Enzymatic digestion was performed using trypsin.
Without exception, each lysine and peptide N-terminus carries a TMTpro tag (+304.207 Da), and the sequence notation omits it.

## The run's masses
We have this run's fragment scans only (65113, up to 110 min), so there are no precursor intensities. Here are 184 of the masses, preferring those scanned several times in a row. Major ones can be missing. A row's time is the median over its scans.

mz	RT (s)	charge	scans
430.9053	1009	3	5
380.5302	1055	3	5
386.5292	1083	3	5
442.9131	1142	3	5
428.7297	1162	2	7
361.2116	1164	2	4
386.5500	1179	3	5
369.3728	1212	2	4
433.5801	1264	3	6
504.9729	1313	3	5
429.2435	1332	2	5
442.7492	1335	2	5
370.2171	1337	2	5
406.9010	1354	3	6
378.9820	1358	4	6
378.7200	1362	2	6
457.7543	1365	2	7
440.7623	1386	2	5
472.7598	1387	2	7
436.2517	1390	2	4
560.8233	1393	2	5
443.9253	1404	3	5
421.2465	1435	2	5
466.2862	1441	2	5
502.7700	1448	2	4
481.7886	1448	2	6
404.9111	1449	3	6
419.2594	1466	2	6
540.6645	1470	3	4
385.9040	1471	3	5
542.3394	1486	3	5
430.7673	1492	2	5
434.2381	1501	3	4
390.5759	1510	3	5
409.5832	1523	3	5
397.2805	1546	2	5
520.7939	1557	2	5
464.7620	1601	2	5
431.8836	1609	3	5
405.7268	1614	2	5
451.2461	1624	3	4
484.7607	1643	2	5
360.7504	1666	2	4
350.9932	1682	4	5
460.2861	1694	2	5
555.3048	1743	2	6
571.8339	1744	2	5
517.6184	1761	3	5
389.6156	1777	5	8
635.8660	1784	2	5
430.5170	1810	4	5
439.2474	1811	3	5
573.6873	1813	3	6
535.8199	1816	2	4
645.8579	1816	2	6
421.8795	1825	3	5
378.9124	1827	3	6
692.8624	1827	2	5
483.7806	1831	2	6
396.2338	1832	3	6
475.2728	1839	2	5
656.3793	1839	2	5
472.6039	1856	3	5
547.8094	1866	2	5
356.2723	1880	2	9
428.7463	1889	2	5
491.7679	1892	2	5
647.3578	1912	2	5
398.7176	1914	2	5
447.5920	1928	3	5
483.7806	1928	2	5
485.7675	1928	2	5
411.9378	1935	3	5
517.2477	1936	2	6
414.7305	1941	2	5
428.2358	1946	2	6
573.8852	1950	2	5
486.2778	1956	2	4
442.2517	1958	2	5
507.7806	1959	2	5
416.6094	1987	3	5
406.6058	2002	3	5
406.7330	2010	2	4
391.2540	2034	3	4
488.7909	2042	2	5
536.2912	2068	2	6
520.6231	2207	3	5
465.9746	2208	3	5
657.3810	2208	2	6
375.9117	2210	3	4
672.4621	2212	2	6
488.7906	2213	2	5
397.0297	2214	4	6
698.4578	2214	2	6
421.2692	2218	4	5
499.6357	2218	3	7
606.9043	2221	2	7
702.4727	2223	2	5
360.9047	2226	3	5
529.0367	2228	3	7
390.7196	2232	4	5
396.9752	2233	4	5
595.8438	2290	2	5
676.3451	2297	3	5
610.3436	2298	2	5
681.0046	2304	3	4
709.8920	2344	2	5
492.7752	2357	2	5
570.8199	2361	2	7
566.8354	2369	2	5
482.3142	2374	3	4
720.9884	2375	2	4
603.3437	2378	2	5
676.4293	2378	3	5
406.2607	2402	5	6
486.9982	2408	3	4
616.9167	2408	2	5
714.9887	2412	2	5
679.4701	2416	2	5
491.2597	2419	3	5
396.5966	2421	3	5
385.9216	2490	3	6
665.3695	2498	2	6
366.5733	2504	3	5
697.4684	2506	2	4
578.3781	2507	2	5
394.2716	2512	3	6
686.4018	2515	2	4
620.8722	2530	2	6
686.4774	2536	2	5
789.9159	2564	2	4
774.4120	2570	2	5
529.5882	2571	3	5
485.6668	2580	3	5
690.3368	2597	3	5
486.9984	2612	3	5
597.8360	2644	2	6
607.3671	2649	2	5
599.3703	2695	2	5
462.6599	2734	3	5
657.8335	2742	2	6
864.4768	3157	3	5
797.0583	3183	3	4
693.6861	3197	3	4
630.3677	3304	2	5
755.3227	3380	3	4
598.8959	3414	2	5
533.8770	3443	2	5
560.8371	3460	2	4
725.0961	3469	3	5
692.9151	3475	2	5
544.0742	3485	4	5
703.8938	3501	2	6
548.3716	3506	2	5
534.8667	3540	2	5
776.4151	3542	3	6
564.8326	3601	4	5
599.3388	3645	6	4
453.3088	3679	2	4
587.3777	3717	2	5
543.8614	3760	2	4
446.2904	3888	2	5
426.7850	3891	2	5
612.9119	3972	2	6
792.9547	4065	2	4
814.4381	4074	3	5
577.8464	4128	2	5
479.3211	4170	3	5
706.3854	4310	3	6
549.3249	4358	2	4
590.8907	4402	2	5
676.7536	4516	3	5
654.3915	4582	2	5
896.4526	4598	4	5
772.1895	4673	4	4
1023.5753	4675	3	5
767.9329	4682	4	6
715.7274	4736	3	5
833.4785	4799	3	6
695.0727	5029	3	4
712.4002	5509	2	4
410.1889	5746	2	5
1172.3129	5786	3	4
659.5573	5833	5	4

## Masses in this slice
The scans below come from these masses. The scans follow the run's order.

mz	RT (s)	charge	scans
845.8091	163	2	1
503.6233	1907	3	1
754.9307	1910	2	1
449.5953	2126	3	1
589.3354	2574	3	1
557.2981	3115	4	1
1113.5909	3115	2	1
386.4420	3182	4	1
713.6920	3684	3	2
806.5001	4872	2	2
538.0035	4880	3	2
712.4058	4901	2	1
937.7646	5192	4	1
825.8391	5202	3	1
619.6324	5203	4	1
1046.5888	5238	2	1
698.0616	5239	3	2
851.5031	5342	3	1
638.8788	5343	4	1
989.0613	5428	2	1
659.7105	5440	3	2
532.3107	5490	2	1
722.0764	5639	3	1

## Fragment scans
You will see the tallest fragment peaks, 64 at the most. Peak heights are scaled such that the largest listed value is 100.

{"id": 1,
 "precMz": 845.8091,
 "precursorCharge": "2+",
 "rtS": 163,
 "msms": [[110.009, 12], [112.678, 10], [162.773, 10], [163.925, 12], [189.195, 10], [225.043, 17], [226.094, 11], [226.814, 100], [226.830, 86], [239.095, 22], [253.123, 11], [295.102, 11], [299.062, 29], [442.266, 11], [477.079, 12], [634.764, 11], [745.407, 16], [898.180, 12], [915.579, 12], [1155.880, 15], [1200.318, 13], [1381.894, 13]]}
Proposed sequence: unidentified

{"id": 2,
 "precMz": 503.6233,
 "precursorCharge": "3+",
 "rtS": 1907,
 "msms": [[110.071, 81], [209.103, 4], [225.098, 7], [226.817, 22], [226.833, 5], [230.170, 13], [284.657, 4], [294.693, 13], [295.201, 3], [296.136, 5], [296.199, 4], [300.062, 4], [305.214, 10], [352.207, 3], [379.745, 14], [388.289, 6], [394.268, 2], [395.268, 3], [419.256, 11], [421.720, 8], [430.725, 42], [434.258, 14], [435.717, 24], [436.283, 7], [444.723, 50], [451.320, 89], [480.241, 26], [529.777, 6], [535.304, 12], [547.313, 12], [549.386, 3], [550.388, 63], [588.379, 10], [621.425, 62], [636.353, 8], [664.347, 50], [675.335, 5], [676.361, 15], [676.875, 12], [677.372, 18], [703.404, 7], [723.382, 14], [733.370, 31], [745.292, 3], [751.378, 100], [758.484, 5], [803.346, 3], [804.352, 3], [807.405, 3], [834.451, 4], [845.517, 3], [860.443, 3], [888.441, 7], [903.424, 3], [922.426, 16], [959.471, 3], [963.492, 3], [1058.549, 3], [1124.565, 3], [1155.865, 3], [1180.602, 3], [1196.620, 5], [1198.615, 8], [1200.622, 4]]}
Proposed sequence: Q[Deamidated]TESHAVK (99%)
Fragment matches:
- immonium H, 110.07
- internal HA, 209.10
- internal SH, 225.10
- internal SHA, 296.14
- intact tag, 305.21
- y4 2+, 379.75
- b1, 434.26
- b5-H2O 2+, 435.72
- b5 2+, 444.72
- y1, 451.32
- b6 2+, 480.24
- b7 2+, 529.78
- b2, 535.30
- y2, 550.39
- y3, 621.43
- a3, 636.35
- b3, 664.35
- a4, 723.38
- b4-H2O, 733.37
- b4, 751.38
- y4, 758.48
- y5, 845.52
- a5, 860.44
- b5, 888.44
- b6, 959.47
- b7, 1058.55

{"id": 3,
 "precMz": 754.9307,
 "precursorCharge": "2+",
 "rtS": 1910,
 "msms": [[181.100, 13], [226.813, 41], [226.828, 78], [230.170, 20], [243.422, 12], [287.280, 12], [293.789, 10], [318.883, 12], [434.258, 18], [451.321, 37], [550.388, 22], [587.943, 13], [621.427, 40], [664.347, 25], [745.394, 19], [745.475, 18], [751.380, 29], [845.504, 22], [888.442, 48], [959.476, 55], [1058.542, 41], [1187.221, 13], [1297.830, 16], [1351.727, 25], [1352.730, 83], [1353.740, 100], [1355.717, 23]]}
The same neutral mass as scan 2, in a different charge state and at about the same time. Recurring here: that scan's b3, b4, b5, b6, b7, y1, y2 and y3.
Proposed sequence: Q[Deamidated]TESHAVK (99%)
Fragment matches:
- b1, 434.26
- y1, 451.32
- y2, 550.39
- y3, 621.43
- b3, 664.35
- b4, 751.38
- b5, 888.44
- b6, 959.48
- b7, 1058.54

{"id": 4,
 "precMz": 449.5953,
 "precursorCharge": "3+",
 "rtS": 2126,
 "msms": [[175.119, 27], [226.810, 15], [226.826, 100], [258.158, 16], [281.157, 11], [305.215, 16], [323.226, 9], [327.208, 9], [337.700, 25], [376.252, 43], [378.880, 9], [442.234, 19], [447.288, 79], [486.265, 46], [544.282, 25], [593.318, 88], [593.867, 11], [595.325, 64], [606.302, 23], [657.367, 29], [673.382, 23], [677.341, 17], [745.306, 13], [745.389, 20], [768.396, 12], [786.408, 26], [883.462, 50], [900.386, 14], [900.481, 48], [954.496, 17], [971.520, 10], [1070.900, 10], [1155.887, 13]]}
Proposed sequence: AAPEITRER (99%)
Fragment matches:
- y1, 175.12
- y4 2+, 281.16
- intact tag, 305.22
- y5 2+, 337.70
- b1, 376.25
- y7-NH3 2+, 442.23
- b2, 447.29
- y8 2+, 486.27
- y4-NH3, 544.28
- y5-NH3, 657.37
- b4, 673.38
- y6-NH3, 786.41
- y7-NH3, 883.46
- y7, 900.48
- y8-NH3, 954.50
- y8, 971.52

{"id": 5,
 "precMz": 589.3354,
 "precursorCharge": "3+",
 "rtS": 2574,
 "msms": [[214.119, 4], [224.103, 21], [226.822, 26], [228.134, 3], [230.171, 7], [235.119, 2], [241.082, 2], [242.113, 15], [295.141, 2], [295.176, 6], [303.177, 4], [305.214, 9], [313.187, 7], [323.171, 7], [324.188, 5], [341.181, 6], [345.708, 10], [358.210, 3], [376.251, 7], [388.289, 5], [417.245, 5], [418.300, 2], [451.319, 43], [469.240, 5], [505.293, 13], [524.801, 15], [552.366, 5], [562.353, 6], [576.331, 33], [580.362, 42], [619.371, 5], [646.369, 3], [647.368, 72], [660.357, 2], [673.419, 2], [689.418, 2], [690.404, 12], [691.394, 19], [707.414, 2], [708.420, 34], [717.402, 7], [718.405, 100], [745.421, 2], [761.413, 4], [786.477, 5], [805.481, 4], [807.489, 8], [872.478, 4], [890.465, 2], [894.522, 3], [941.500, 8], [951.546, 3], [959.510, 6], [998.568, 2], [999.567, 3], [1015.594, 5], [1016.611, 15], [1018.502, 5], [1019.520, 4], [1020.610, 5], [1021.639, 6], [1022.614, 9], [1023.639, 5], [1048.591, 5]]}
Proposed sequence: AEAAAPGSVQEK (99%)
Fragment matches:
- internal AAA, 214.12
- internal PGS-H2O, 224.10
- internal VQ, 228.13
- internal PGS, 242.11
- intact tag, 305.21
- internal PGSV, 341.18
- y3-H2O 2+, 345.71
- b1, 376.25
- y1, 451.32
- internal PGSVQ, 469.24
- b2, 505.29
- y7 2+, 524.80
- y2-H2O, 562.35
- b3, 576.33
- y2, 580.36
- a4, 619.37
- b4, 647.37
- y3-H2O, 690.40
- y3-NH3, 691.39
- y3, 708.42
- b5, 718.41
- y4, 807.49
- b7, 872.48
- y5, 894.52
- b8-H2O, 941.50
- y6, 951.55
- b8, 959.51
- y7, 1048.59

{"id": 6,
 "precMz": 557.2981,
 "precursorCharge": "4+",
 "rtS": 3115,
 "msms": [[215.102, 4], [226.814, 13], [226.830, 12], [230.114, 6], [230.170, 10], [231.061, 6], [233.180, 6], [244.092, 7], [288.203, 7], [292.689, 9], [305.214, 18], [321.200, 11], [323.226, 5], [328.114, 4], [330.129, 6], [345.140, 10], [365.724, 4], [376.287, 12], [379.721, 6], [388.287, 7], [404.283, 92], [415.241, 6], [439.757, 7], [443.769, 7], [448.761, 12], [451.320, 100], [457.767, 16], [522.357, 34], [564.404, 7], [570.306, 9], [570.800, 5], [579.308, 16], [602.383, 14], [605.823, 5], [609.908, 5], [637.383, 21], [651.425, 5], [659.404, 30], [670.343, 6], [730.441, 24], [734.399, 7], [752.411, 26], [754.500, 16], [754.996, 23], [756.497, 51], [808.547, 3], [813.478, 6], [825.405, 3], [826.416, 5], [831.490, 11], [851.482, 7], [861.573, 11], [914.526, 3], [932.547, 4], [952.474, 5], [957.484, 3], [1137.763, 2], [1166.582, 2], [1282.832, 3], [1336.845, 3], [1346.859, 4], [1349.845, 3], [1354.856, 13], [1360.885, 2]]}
Proposed sequence: VPTGATTQDAEVDDAK (99%)
Fragment matches:
- internal VD, 215.10
- internal TQ, 230.11
- internal DD, 231.06
- internal QD, 244.09
- intact tag, 305.21
- internal VDD, 330.13
- internal TQD, 345.14
- a1, 376.29
- b1, 404.28
- y1, 451.32
- y2, 522.36
- b3, 602.38
- y3, 637.38
- b4, 659.40
- b5, 730.44
- y4-H2O, 734.40
- y4, 752.41
- b6-H2O, 813.48
- b6, 831.49
- y5, 851.48
- b7-H2O, 914.53
- y8, 1166.58

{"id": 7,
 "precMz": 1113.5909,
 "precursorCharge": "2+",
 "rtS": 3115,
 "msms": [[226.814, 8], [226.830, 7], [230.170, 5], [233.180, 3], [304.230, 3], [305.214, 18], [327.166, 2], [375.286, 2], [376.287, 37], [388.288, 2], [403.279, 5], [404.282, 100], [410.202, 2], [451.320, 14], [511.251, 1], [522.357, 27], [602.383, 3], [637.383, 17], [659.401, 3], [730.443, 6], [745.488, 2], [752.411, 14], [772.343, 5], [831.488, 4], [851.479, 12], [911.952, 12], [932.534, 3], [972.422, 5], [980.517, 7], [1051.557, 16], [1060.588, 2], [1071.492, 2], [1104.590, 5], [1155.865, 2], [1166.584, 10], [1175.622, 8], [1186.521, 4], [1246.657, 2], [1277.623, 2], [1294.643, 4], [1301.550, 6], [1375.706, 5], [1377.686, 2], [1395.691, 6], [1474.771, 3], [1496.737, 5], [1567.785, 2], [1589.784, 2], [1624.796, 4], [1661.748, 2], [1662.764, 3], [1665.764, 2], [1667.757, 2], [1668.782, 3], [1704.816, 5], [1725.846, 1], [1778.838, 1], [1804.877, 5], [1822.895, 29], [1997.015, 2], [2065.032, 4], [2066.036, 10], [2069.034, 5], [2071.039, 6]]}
The same neutral mass as scan 6, at another charge and at about the same time. Shared peaks include that scan's b5, b6, y1, y2, y3, y4, y5 and y8.
Proposed sequence: VPTGATTQDAEVDDAK (99%)
Fragment matches:
- intact tag, 305.21
- internal PTGA, 327.17
- a1, 376.29
- b1, 404.28
- y1, 451.32
- y2, 522.36
- b3, 602.38
- y3, 637.38
- b4, 659.40
- b5, 730.44
- y4, 752.41
- b6, 831.49
- y5, 851.48
- y15 2+, 911.95
- b7, 932.53
- y6, 980.52
- y7, 1051.56
- b8, 1060.59
- prec-H2O 2+, 1104.59
- y8, 1166.58
- b9, 1175.62
- b10, 1246.66
- y9-NH3, 1277.62
- y9, 1294.64
- b11, 1375.71
- y10-H2O, 1377.69
- y10, 1395.69
- b12, 1474.77
- y11, 1496.74
- y12, 1567.79
- b13, 1589.78
- y13, 1624.80
- b14, 1704.82
- y14, 1725.85
- y15-H2O, 1804.88
- y15, 1822.90

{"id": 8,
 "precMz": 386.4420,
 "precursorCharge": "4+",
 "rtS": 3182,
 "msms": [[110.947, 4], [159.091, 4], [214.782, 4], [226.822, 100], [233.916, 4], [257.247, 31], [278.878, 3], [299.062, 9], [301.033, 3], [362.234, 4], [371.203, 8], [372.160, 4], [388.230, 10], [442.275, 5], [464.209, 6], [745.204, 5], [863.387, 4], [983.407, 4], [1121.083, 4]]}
Proposed sequence: no reliable match

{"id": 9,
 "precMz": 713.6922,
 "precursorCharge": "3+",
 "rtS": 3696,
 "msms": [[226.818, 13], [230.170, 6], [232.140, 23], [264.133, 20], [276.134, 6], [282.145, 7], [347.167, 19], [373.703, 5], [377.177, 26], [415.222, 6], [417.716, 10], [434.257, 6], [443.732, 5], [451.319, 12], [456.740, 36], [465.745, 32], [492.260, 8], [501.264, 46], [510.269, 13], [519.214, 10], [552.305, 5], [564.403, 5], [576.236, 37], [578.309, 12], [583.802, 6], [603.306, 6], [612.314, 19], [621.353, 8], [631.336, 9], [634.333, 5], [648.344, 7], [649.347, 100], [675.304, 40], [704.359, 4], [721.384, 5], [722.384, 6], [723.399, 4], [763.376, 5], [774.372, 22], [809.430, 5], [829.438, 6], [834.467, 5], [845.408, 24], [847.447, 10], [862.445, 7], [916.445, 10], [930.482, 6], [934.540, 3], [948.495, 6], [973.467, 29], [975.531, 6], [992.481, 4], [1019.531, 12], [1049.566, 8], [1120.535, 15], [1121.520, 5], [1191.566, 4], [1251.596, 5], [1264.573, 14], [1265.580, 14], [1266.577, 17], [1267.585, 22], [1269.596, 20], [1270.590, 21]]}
Proposed sequence: GESAPTTAFGAAVVGGDN[Deamidated]GR (99%)
Fragment matches:
- y2, 232.14
- internal AFG, 276.13
- y3, 347.17
- y5, 519.21
- y6, 576.24
- b3, 578.31
- a4, 621.35
- b4-H2O, 631.34
- b4, 649.35
- y7, 675.30
- y8, 774.37
- b6-H2O, 829.44
- y9, 845.41
- b6, 847.45
- y10, 916.45
- b7-H2O, 930.48
- b7, 948.50
- y11, 973.47
- b8, 1019.53
- y12, 1120.54
- y13, 1191.57

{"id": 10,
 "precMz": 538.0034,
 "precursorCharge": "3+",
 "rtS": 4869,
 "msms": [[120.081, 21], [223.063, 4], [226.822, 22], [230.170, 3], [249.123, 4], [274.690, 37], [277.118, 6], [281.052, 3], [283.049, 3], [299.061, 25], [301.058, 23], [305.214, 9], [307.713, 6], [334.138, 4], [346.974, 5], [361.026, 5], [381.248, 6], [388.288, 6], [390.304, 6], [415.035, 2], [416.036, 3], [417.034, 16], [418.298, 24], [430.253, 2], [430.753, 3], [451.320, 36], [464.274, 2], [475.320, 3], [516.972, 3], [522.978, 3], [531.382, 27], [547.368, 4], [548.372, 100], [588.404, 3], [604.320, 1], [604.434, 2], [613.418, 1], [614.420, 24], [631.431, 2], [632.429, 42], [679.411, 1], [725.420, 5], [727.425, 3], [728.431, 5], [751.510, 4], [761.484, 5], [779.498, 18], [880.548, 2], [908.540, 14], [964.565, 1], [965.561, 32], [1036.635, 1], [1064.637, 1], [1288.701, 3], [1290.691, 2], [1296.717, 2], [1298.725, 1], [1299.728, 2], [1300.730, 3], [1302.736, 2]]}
Proposed sequence: LITFEGVPK (99%)
Fragment matches:
- immonium F, 120.08
- internal TF, 249.12
- y2 2+, 274.69
- internal FE, 277.12
- intact tag, 305.21
- internal FEG, 334.14
- a1, 390.30
- b1, 418.30
- y1, 451.32
- b2, 531.38
- y2, 548.37
- a3, 604.43
- b3-H2O, 614.42
- b3, 632.43
- b4-H2O, 761.48
- b4, 779.50
- a5, 880.55
- b5, 908.54
- b6, 965.56
- a7, 1036.64
- b7, 1064.64

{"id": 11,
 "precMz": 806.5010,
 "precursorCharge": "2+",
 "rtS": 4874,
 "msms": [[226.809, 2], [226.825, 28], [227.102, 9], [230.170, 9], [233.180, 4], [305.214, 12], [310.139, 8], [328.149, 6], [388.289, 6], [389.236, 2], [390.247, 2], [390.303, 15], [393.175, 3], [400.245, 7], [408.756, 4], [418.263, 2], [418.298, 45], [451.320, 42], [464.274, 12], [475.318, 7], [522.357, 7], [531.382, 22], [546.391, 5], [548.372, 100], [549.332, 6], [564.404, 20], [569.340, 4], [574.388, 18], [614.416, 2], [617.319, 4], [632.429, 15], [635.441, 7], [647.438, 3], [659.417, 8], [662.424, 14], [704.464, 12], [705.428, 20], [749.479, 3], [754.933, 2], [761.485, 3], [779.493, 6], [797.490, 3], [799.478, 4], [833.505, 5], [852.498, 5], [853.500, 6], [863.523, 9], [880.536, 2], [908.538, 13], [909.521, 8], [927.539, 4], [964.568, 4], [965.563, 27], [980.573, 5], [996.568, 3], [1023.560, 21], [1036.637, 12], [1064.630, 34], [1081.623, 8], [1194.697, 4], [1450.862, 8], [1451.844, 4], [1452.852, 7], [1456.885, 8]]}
Same neutral mass as scan 10, in a different charge state and at about the same time. The peaks in common include that scan's b2, b3, b4, b5, b6, b7, y1 and y2.
Proposed sequence: LITFEGVPK (99%)
Fragment matches:
- intact tag, 305.21
- a1, 390.30
- b1, 418.30
- y1, 451.32
- b2, 531.38
- y2, 548.37
- b3-H2O, 614.42
- b3, 632.43
- y3, 647.44
- y4, 704.46
- b4-H2O, 761.49
- b4, 779.49
- prec-H2O 2+, 797.49
- y5, 833.51
- b5, 908.54
- b6, 965.56
- y6, 980.57
- a7, 1036.64
- b7, 1064.63
- y7, 1081.62
- y8, 1194.70
Further peaks fit a co-eluting peptide: IGVMFGNPETTTGGNALK (3+, m/z 805.78): b2 475.32, y2 564.40, b3 574.39, y3 635.44, b4 705.43, y4 749.48, b5 852.50, y6 863.52, b6 909.52, y7 964.57, b7 1023.56

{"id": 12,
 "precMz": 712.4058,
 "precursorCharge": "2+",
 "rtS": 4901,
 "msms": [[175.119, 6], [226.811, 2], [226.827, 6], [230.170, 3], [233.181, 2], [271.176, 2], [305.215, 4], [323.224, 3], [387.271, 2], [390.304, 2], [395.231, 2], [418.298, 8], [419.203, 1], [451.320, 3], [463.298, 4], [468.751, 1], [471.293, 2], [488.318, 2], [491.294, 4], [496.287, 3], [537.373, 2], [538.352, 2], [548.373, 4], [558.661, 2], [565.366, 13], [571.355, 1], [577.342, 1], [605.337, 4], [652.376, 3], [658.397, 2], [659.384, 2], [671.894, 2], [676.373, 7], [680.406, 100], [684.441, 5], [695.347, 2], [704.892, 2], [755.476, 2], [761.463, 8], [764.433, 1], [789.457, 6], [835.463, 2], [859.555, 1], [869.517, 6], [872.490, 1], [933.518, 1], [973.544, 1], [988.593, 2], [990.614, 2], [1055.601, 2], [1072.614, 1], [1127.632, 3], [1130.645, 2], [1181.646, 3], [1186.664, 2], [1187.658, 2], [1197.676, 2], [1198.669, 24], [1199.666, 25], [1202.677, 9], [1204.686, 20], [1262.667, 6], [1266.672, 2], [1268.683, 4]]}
Proposed sequence: WNAIM[Oxidation]TVLR (90%)
Fragment matches:
- y1, 175.12
- y2-NH3, 271.18
- intact tag, 305.22
- y3, 387.27
- a1, 463.30
- y4-NH3, 471.29
- y4, 488.32
- b1, 491.29
- y5-CH4SO, 571.36
- a2, 577.34
- b2, 605.34
- b3, 676.37
- prec-CH4SO 2+, 680.41
- y6-CH4SO, 684.44
- y7-CH4SO, 755.48
- a4, 761.46
- b4, 789.46
- y8-CH4SO, 869.52
- b5-CH4SO, 872.49
- y8, 933.52
- b6-CH4SO, 973.54
- b7-CH4SO, 1072.61

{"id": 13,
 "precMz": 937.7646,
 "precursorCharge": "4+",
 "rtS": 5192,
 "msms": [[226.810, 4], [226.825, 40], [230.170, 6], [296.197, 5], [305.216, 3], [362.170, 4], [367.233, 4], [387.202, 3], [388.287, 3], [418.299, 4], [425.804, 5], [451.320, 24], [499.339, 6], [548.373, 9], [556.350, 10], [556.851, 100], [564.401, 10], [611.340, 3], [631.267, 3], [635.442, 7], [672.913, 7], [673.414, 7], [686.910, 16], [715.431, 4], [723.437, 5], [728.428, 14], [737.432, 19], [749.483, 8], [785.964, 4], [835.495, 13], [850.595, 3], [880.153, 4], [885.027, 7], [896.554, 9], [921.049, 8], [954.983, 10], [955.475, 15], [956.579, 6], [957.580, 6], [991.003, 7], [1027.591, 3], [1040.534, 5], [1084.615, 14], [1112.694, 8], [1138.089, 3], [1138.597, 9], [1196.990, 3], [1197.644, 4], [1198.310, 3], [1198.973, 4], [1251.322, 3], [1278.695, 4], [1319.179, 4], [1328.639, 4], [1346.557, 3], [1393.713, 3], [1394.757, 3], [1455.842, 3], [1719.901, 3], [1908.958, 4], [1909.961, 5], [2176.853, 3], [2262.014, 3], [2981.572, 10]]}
Proposed sequence: LKFDPYTPVVAPAFAEDGHGMFNAIK (99%)
Fragment matches:
- internal PVV, 296.20
- intact tag, 305.22
- internal PYT, 362.17
- internal PVVA, 367.23
- internal APAF, 387.20
- b1, 418.30
- b2 2+, 425.80
- y1, 451.32
- b3 2+, 499.34
- b4 2+, 556.85
- y2, 564.40
- y8 2+, 611.34
- y3, 635.44
- b6 2+, 686.91
- b7-H2O 2+, 728.43
- b7 2+, 737.43
- y4, 749.48
- b8 2+, 785.96
- b9 2+, 835.50
- b2, 850.60
- b10 2+, 885.03
- y5, 896.55
- y15 2+, 954.98
- y6, 1027.59
- y7, 1084.62
- b4, 1112.69
- y19 2+, 1138.09
- y19 2+ iso1, 1138.60
- y9, 1278.70
- y10, 1393.71
- b7-H2O, 1455.84
- y15, 1908.96
- y15 iso1, 1909.96
- b22-H2O, 2981.57

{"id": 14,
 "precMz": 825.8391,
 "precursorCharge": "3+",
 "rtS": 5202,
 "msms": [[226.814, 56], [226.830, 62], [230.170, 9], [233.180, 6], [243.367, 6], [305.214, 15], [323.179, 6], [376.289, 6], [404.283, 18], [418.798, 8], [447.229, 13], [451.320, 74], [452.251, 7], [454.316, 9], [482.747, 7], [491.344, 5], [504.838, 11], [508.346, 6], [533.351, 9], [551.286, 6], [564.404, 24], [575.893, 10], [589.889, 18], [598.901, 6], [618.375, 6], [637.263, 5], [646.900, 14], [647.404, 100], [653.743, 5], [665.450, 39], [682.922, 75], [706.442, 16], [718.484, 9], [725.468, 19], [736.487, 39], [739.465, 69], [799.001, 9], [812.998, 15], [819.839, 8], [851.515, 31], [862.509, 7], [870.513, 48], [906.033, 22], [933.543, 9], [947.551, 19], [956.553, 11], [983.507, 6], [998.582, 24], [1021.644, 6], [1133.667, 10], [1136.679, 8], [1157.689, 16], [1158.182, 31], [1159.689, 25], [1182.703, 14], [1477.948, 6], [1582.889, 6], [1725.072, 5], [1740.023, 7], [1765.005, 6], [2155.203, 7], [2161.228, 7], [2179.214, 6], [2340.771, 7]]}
Proposed sequence: VKATGLDALFDATIK (60%); alternatively VKATGLDALFDATLK (35%)
Fragment matches, assuming the first:
- intact tag, 305.21
- a1, 376.29
- b1, 404.28
- b2 2+, 418.80
- y1, 451.32
- b3 2+, 454.32
- b4 2+, 504.84
- b5 2+, 533.35
- y2, 564.40
- b6 2+, 589.89
- b7 2+, 647.40
- y3, 665.45
- b8 2+, 682.92
- y4-H2O, 718.48
- y4, 736.49
- b9 2+, 739.47
- b10 2+, 813.00
- prec-H2O 3+, 819.84
- y5, 851.52
- b11 2+, 870.51
- b12 2+, 906.03
- b13-H2O 2+, 947.55
- b13 2+, 956.55
- y6, 998.58
- y8, 1182.70
- b11, 1740.02

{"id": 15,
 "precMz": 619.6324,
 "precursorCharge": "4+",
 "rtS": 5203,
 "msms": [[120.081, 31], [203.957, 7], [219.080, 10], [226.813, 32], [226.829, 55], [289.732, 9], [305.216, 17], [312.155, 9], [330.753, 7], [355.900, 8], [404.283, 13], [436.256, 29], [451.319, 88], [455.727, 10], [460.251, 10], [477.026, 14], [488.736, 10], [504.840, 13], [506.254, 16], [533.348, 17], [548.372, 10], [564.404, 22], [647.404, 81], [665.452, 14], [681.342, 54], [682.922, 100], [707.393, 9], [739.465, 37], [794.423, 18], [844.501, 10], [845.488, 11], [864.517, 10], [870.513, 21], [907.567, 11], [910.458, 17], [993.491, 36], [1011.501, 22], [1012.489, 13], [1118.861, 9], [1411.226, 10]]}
Proposed sequence: VKATGLDALFDATIK (60%); alternatively VKATGLDALFDATLK (35%)
Fragment matches, assuming the first:
- immonium F, 120.08
- intact tag, 305.22
- b1, 404.28
- y1, 451.32
- b4 2+, 504.84
- b5 2+, 533.35
- y2, 564.40
- b7 2+, 647.40
- y3, 665.45
- b8 2+, 682.92
- b9 2+, 739.47
- b11 2+, 870.51

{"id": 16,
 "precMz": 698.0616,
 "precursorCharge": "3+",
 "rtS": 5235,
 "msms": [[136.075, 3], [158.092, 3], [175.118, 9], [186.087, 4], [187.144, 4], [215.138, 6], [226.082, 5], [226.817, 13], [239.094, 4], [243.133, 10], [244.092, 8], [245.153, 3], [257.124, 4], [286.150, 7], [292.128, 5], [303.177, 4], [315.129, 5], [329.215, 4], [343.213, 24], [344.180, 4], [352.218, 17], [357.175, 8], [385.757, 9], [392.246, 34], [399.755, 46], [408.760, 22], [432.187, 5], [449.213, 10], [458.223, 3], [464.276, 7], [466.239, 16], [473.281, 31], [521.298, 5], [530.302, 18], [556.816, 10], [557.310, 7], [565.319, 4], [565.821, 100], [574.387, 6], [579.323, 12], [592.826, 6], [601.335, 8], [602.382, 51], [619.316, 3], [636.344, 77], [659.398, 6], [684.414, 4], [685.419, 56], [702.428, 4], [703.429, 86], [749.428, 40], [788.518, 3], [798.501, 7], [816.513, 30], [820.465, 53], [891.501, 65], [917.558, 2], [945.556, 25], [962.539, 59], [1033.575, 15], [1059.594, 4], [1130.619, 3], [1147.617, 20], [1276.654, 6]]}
Proposed sequence: SPLTLENAAAALGIYQR (99%)
Fragment matches:
- immonium Y, 136.08
- y1-NH3, 158.09
- y1, 175.12
- internal NA, 186.09
- internal LT-CO, 187.14
- internal LT, 215.14
- internal EN-H2O, 226.08
- internal LE, 243.13
- internal EN, 244.09
- internal NAA, 257.12
- y2-NH3, 286.15
- internal YQ, 292.13
- y2, 303.18
- internal ENA, 315.13
- internal TLE, 344.18
- internal LEN, 357.18
- b1, 392.25
- y3-NH3, 449.21
- internal TLEN, 458.22
- y3, 466.24
- a3, 574.39
- y4, 579.32
- b3, 602.38
- y5-NH3, 619.32
- y5, 636.34
- b4-H2O, 685.42
- b4, 703.43
- y6, 749.43
- a5, 788.52
- b5-H2O, 798.50
- b5, 816.51
- y7, 820.47
- y8, 891.50
- a6, 917.56
- b6, 945.56
- y9, 962.54
- y10, 1033.58
- b7, 1059.59
- y11, 1147.62
- y12, 1276.65

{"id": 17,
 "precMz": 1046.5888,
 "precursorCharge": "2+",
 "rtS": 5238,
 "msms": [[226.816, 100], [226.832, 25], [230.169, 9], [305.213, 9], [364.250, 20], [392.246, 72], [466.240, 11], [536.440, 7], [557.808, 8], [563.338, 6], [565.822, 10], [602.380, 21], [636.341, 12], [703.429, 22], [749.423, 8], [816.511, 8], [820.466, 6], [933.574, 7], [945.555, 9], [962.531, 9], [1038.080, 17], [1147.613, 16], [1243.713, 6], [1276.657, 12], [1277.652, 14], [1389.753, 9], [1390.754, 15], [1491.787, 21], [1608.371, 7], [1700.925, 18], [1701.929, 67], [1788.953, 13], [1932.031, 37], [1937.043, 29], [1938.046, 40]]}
Same neutral mass as scan 16, in a different charge state and at about the same time. Recurring here: scan 16's b6, y3, y5, y6, y7, y9, y11 and y12.
Proposed sequence: SPLTLENAAAALGIYQR (99%)
Fragment matches:
- intact tag, 305.21
- a1, 364.25
- b1, 392.25
- y3, 466.24
- b3, 602.38
- y5, 636.34
- b4, 703.43
- y6, 749.42
- b5, 816.51
- y7, 820.47
- b6, 945.56
- y9, 962.53
- prec-NH3 2+, 1038.08
- y11, 1147.61
- y12, 1276.66
- y12 iso1, 1277.65
- y13, 1389.75
- y13 iso1, 1390.75
- y16, 1700.93

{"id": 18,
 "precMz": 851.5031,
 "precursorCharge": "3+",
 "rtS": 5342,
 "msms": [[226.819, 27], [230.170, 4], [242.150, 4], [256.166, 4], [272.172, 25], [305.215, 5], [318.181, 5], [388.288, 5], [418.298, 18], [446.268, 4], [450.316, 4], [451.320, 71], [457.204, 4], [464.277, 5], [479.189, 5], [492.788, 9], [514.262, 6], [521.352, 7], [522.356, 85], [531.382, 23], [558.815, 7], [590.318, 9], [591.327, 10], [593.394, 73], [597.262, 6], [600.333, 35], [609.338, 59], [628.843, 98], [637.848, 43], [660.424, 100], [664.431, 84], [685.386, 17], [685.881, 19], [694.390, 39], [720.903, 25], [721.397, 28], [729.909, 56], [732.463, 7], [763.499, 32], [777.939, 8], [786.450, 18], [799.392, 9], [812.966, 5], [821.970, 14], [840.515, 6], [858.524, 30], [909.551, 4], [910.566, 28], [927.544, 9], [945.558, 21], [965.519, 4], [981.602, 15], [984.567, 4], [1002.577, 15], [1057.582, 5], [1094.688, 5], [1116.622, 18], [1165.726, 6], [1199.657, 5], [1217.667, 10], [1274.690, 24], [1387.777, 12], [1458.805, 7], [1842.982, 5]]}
Proposed sequence: IIEPTSGNTGIALAFVAAAK (75%); alternatively ILEPTSGNTGIALAFVAAAK (25%)
Fragment matches, assuming the first:
- internal GIA, 242.15
- internal ALA, 256.17
- intact tag, 305.22
- internal AFV, 318.18
- b1, 418.30
- y1, 451.32
- internal PTSGN, 457.20
- y2, 522.36
- b2, 531.38
- y3, 593.39
- b3, 660.42
- y4, 664.43
- y5, 763.50
- b5-H2O, 840.52
- b5, 858.52
- y6, 910.57
- b6-H2O, 927.54
- b6, 945.56
- y7, 981.60
- b7-H2O, 984.57
- b7, 1002.58
- y8, 1094.69
- b8, 1116.62
- y9, 1165.73
- b9-H2O, 1199.66
- b9, 1217.67
- b10, 1274.69
- b11, 1387.78
- b12, 1458.81

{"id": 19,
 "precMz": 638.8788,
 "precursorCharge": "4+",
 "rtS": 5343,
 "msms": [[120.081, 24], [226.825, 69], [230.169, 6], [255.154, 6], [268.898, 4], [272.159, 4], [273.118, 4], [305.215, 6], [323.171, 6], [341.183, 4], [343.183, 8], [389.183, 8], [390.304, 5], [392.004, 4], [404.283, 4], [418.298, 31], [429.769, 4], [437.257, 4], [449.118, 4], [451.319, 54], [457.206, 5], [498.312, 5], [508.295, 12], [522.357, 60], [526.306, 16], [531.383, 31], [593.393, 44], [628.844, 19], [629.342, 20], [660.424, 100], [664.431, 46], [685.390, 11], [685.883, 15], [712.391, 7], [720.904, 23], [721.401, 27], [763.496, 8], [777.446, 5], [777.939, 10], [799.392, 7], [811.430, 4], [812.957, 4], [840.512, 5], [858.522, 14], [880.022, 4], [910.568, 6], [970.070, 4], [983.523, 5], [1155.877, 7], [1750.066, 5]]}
Proposed sequence: IIEPTSGNTGIALAFVAAAK (75%); alternatively ILEPTSGNTGIALAFVAAAK (25%)
Fragment matches, assuming the first:
- immonium F, 120.08
- internal TGI, 272.16
- internal GNT, 273.12
- intact tag, 305.22
- a1, 390.30
- b1, 418.30
- y1, 451.32
- internal PTSGN, 457.21
- y2, 522.36
- b2, 531.38
- y3, 593.39
- b3, 660.42
- y4, 664.43
- y5, 763.50
- b5-H2O, 840.51
- b5, 858.52
- y6, 910.57

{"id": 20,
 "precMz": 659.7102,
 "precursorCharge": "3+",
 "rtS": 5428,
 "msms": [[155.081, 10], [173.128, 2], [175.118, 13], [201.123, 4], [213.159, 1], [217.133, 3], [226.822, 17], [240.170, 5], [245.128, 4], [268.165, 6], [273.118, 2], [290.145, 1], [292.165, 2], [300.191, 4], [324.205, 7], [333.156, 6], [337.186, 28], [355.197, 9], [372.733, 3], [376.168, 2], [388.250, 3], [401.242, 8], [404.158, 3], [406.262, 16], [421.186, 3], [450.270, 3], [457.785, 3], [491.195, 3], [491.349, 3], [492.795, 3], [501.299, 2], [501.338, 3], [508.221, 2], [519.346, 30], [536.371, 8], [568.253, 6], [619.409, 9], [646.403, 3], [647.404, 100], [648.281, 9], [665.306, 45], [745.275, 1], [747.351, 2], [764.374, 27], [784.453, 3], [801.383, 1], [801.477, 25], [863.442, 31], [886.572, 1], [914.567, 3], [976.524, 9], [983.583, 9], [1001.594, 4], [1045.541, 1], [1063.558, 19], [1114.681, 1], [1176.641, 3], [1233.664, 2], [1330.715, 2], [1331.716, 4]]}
Proposed sequence: TLQPGLSLVVPFMDR (99%)
Fragment matches:
- internal PG, 155.08
- internal LS-CO, 173.13
- y1, 175.12
- internal LS, 201.12
- internal LV, 213.16
- internal PF-CO, 217.13
- internal PF, 245.13
- internal PGL, 268.17
- y2-NH3, 273.12
- y2, 290.15
- internal SLV, 300.19
- y5 2+, 333.16
- internal PGLS, 355.20
- internal PFM, 376.17
- y3-NH3, 404.16
- b1, 406.26
- y3, 421.19
- internal PFMD, 491.20
- a2, 491.35
- b2-H2O, 501.34
- b2, 519.35
- y4, 568.25
- a3, 619.41
- b3, 647.40
- y5-NH3, 648.28
- y5, 665.31
- y6-NH3, 747.35
- y6, 764.37
- b5-NH3, 784.45
- b5, 801.48
- y7, 863.44
- a6, 886.57
- b6, 914.57
- y8, 976.52
- b7-H2O, 983.58
- b7, 1001.59
- y9-H2O, 1045.54
- y9, 1063.56
- b8, 1114.68
- y10, 1176.64
- y11, 1233.66
- y12, 1330.72

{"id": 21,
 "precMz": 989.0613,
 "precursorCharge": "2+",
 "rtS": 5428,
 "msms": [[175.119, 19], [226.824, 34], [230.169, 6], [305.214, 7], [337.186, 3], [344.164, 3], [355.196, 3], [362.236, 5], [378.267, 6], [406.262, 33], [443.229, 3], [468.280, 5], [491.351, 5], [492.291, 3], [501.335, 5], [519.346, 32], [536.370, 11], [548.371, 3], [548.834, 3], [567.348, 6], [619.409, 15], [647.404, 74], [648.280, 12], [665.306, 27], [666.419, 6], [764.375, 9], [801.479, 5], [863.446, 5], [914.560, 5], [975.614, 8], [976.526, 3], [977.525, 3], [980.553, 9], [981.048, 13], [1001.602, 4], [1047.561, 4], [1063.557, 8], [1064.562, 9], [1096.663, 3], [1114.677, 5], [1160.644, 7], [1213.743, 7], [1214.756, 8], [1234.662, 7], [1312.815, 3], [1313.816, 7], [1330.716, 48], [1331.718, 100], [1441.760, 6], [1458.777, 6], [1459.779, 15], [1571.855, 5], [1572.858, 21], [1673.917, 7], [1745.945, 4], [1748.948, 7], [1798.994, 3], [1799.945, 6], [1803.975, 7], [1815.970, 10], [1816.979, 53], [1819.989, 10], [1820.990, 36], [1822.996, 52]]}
Same neutral mass as scan 20, in a different charge state and at about the same time. The peaks in common include that scan's b8, y1, y5, y6, y7, y8, y9 and y12.
Proposed sequence: TLQPGLSLVVPFMDR (99%)
Fragment matches:
- y1, 175.12
- intact tag, 305.21
- internal PGLS, 355.20
- a1, 378.27
- b1, 406.26
- internal PGLSL, 468.28
- a2, 491.35
- b2-H2O, 501.34
- b2, 519.35
- internal PGLSLV, 567.35
- a3, 619.41
- b3, 647.40
- y5-NH3, 648.28
- y5, 665.31
- y6, 764.38
- b5, 801.48
- y7, 863.45
- b6, 914.56
- y8, 976.53
- y8 iso1, 977.53
- prec-NH3 2+, 980.55
- prec-NH3 2+ iso1, 981.05
- b7, 1001.60
- y9, 1063.56
- y9 iso1, 1064.56
- b8-H2O, 1096.66
- b8, 1114.68
- b9, 1213.74
- b9 iso1, 1214.76
- b10, 1312.82
- y12, 1330.72
- y13-NH3, 1441.76
- y13, 1458.78
- y14, 1571.86

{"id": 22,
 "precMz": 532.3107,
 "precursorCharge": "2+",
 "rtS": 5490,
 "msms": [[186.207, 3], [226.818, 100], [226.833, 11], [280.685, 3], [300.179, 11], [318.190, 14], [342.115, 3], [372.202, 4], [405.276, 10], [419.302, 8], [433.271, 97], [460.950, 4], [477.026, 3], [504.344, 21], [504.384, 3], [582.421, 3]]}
Proposed sequence: none found

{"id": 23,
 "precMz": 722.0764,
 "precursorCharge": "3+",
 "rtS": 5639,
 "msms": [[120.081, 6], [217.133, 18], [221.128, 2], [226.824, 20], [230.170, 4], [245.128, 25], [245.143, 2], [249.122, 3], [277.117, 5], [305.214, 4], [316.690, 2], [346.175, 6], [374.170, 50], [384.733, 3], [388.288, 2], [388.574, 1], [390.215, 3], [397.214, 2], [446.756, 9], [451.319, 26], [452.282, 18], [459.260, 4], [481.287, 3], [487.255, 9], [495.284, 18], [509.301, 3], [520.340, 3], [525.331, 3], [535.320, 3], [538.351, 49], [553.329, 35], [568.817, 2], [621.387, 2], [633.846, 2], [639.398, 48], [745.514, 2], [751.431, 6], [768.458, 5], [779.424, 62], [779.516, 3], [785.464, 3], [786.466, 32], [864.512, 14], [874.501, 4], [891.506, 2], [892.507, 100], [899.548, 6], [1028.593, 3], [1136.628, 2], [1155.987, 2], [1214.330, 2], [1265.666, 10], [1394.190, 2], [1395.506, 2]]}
Proposed sequence: FTPELPFEIFTSK (99%)
Fragment matches:
- immonium F, 120.08
- internal PF-CO, 217.13
- internal FT-CO, 221.13
- internal PF, 245.13
- internal FT, 249.12
- internal FE, 277.12
- intact tag, 305.21
- internal PFE, 374.17
- y4-H2O 2+, 384.73
- y1, 451.32
- b1, 452.28
- internal ELPF, 487.26
- y2-H2O, 520.34
- a2, 525.33
- b2-H2O, 535.32
- y2, 538.35
- b2, 553.33
- y3-H2O, 621.39
- y3, 639.40
- a4, 751.43
- y4-H2O, 768.46
- b4, 779.42
- y4, 786.47
- a5, 864.51
- b5-H2O, 874.50
- b5, 892.51
- y5, 899.55
- y6, 1028.59
- b7, 1136.63
- b8, 1265.67

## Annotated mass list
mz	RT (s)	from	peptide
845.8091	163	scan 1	not assigned
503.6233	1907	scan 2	Q[Deamidated]TESHAVK
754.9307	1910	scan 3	Q[Deamidated]TESHAVK
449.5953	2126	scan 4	AAPEITRER
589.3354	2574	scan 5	AEAAAPGSVQEK
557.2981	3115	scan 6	VPTGATTQDAEVDDAK
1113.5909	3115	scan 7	VPTGATTQDAEVDDAK
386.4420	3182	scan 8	not assigned
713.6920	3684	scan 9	GESAPTTAFGAAVVGGDN[Deamidated]GR
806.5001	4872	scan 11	LITFEGVPK
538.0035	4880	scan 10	LITFEGVPK
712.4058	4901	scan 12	WNAIM[Oxidation]TVLR
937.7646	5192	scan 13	LKFDPYTPVVAPAFAEDGHGMFNAIK
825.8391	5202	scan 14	VKATGLDALFDATIK (I or L uncertain)
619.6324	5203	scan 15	VKATGLDALFDATIK (I or L uncertain)
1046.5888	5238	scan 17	SPLTLENAAAALGIYQR
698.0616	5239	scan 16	SPLTLENAAAALGIYQR
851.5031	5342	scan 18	IIEPTSGNTGIALAFVAAAK (I or L uncertain)
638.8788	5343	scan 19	IIEPTSGNTGIALAFVAAAK (I or L uncertain)
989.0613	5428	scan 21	TLQPGLSLVVPFMDR
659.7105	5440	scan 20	TLQPGLSLVVPFMDR
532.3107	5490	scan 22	not assigned
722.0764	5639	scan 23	FTPELPFEIFTSK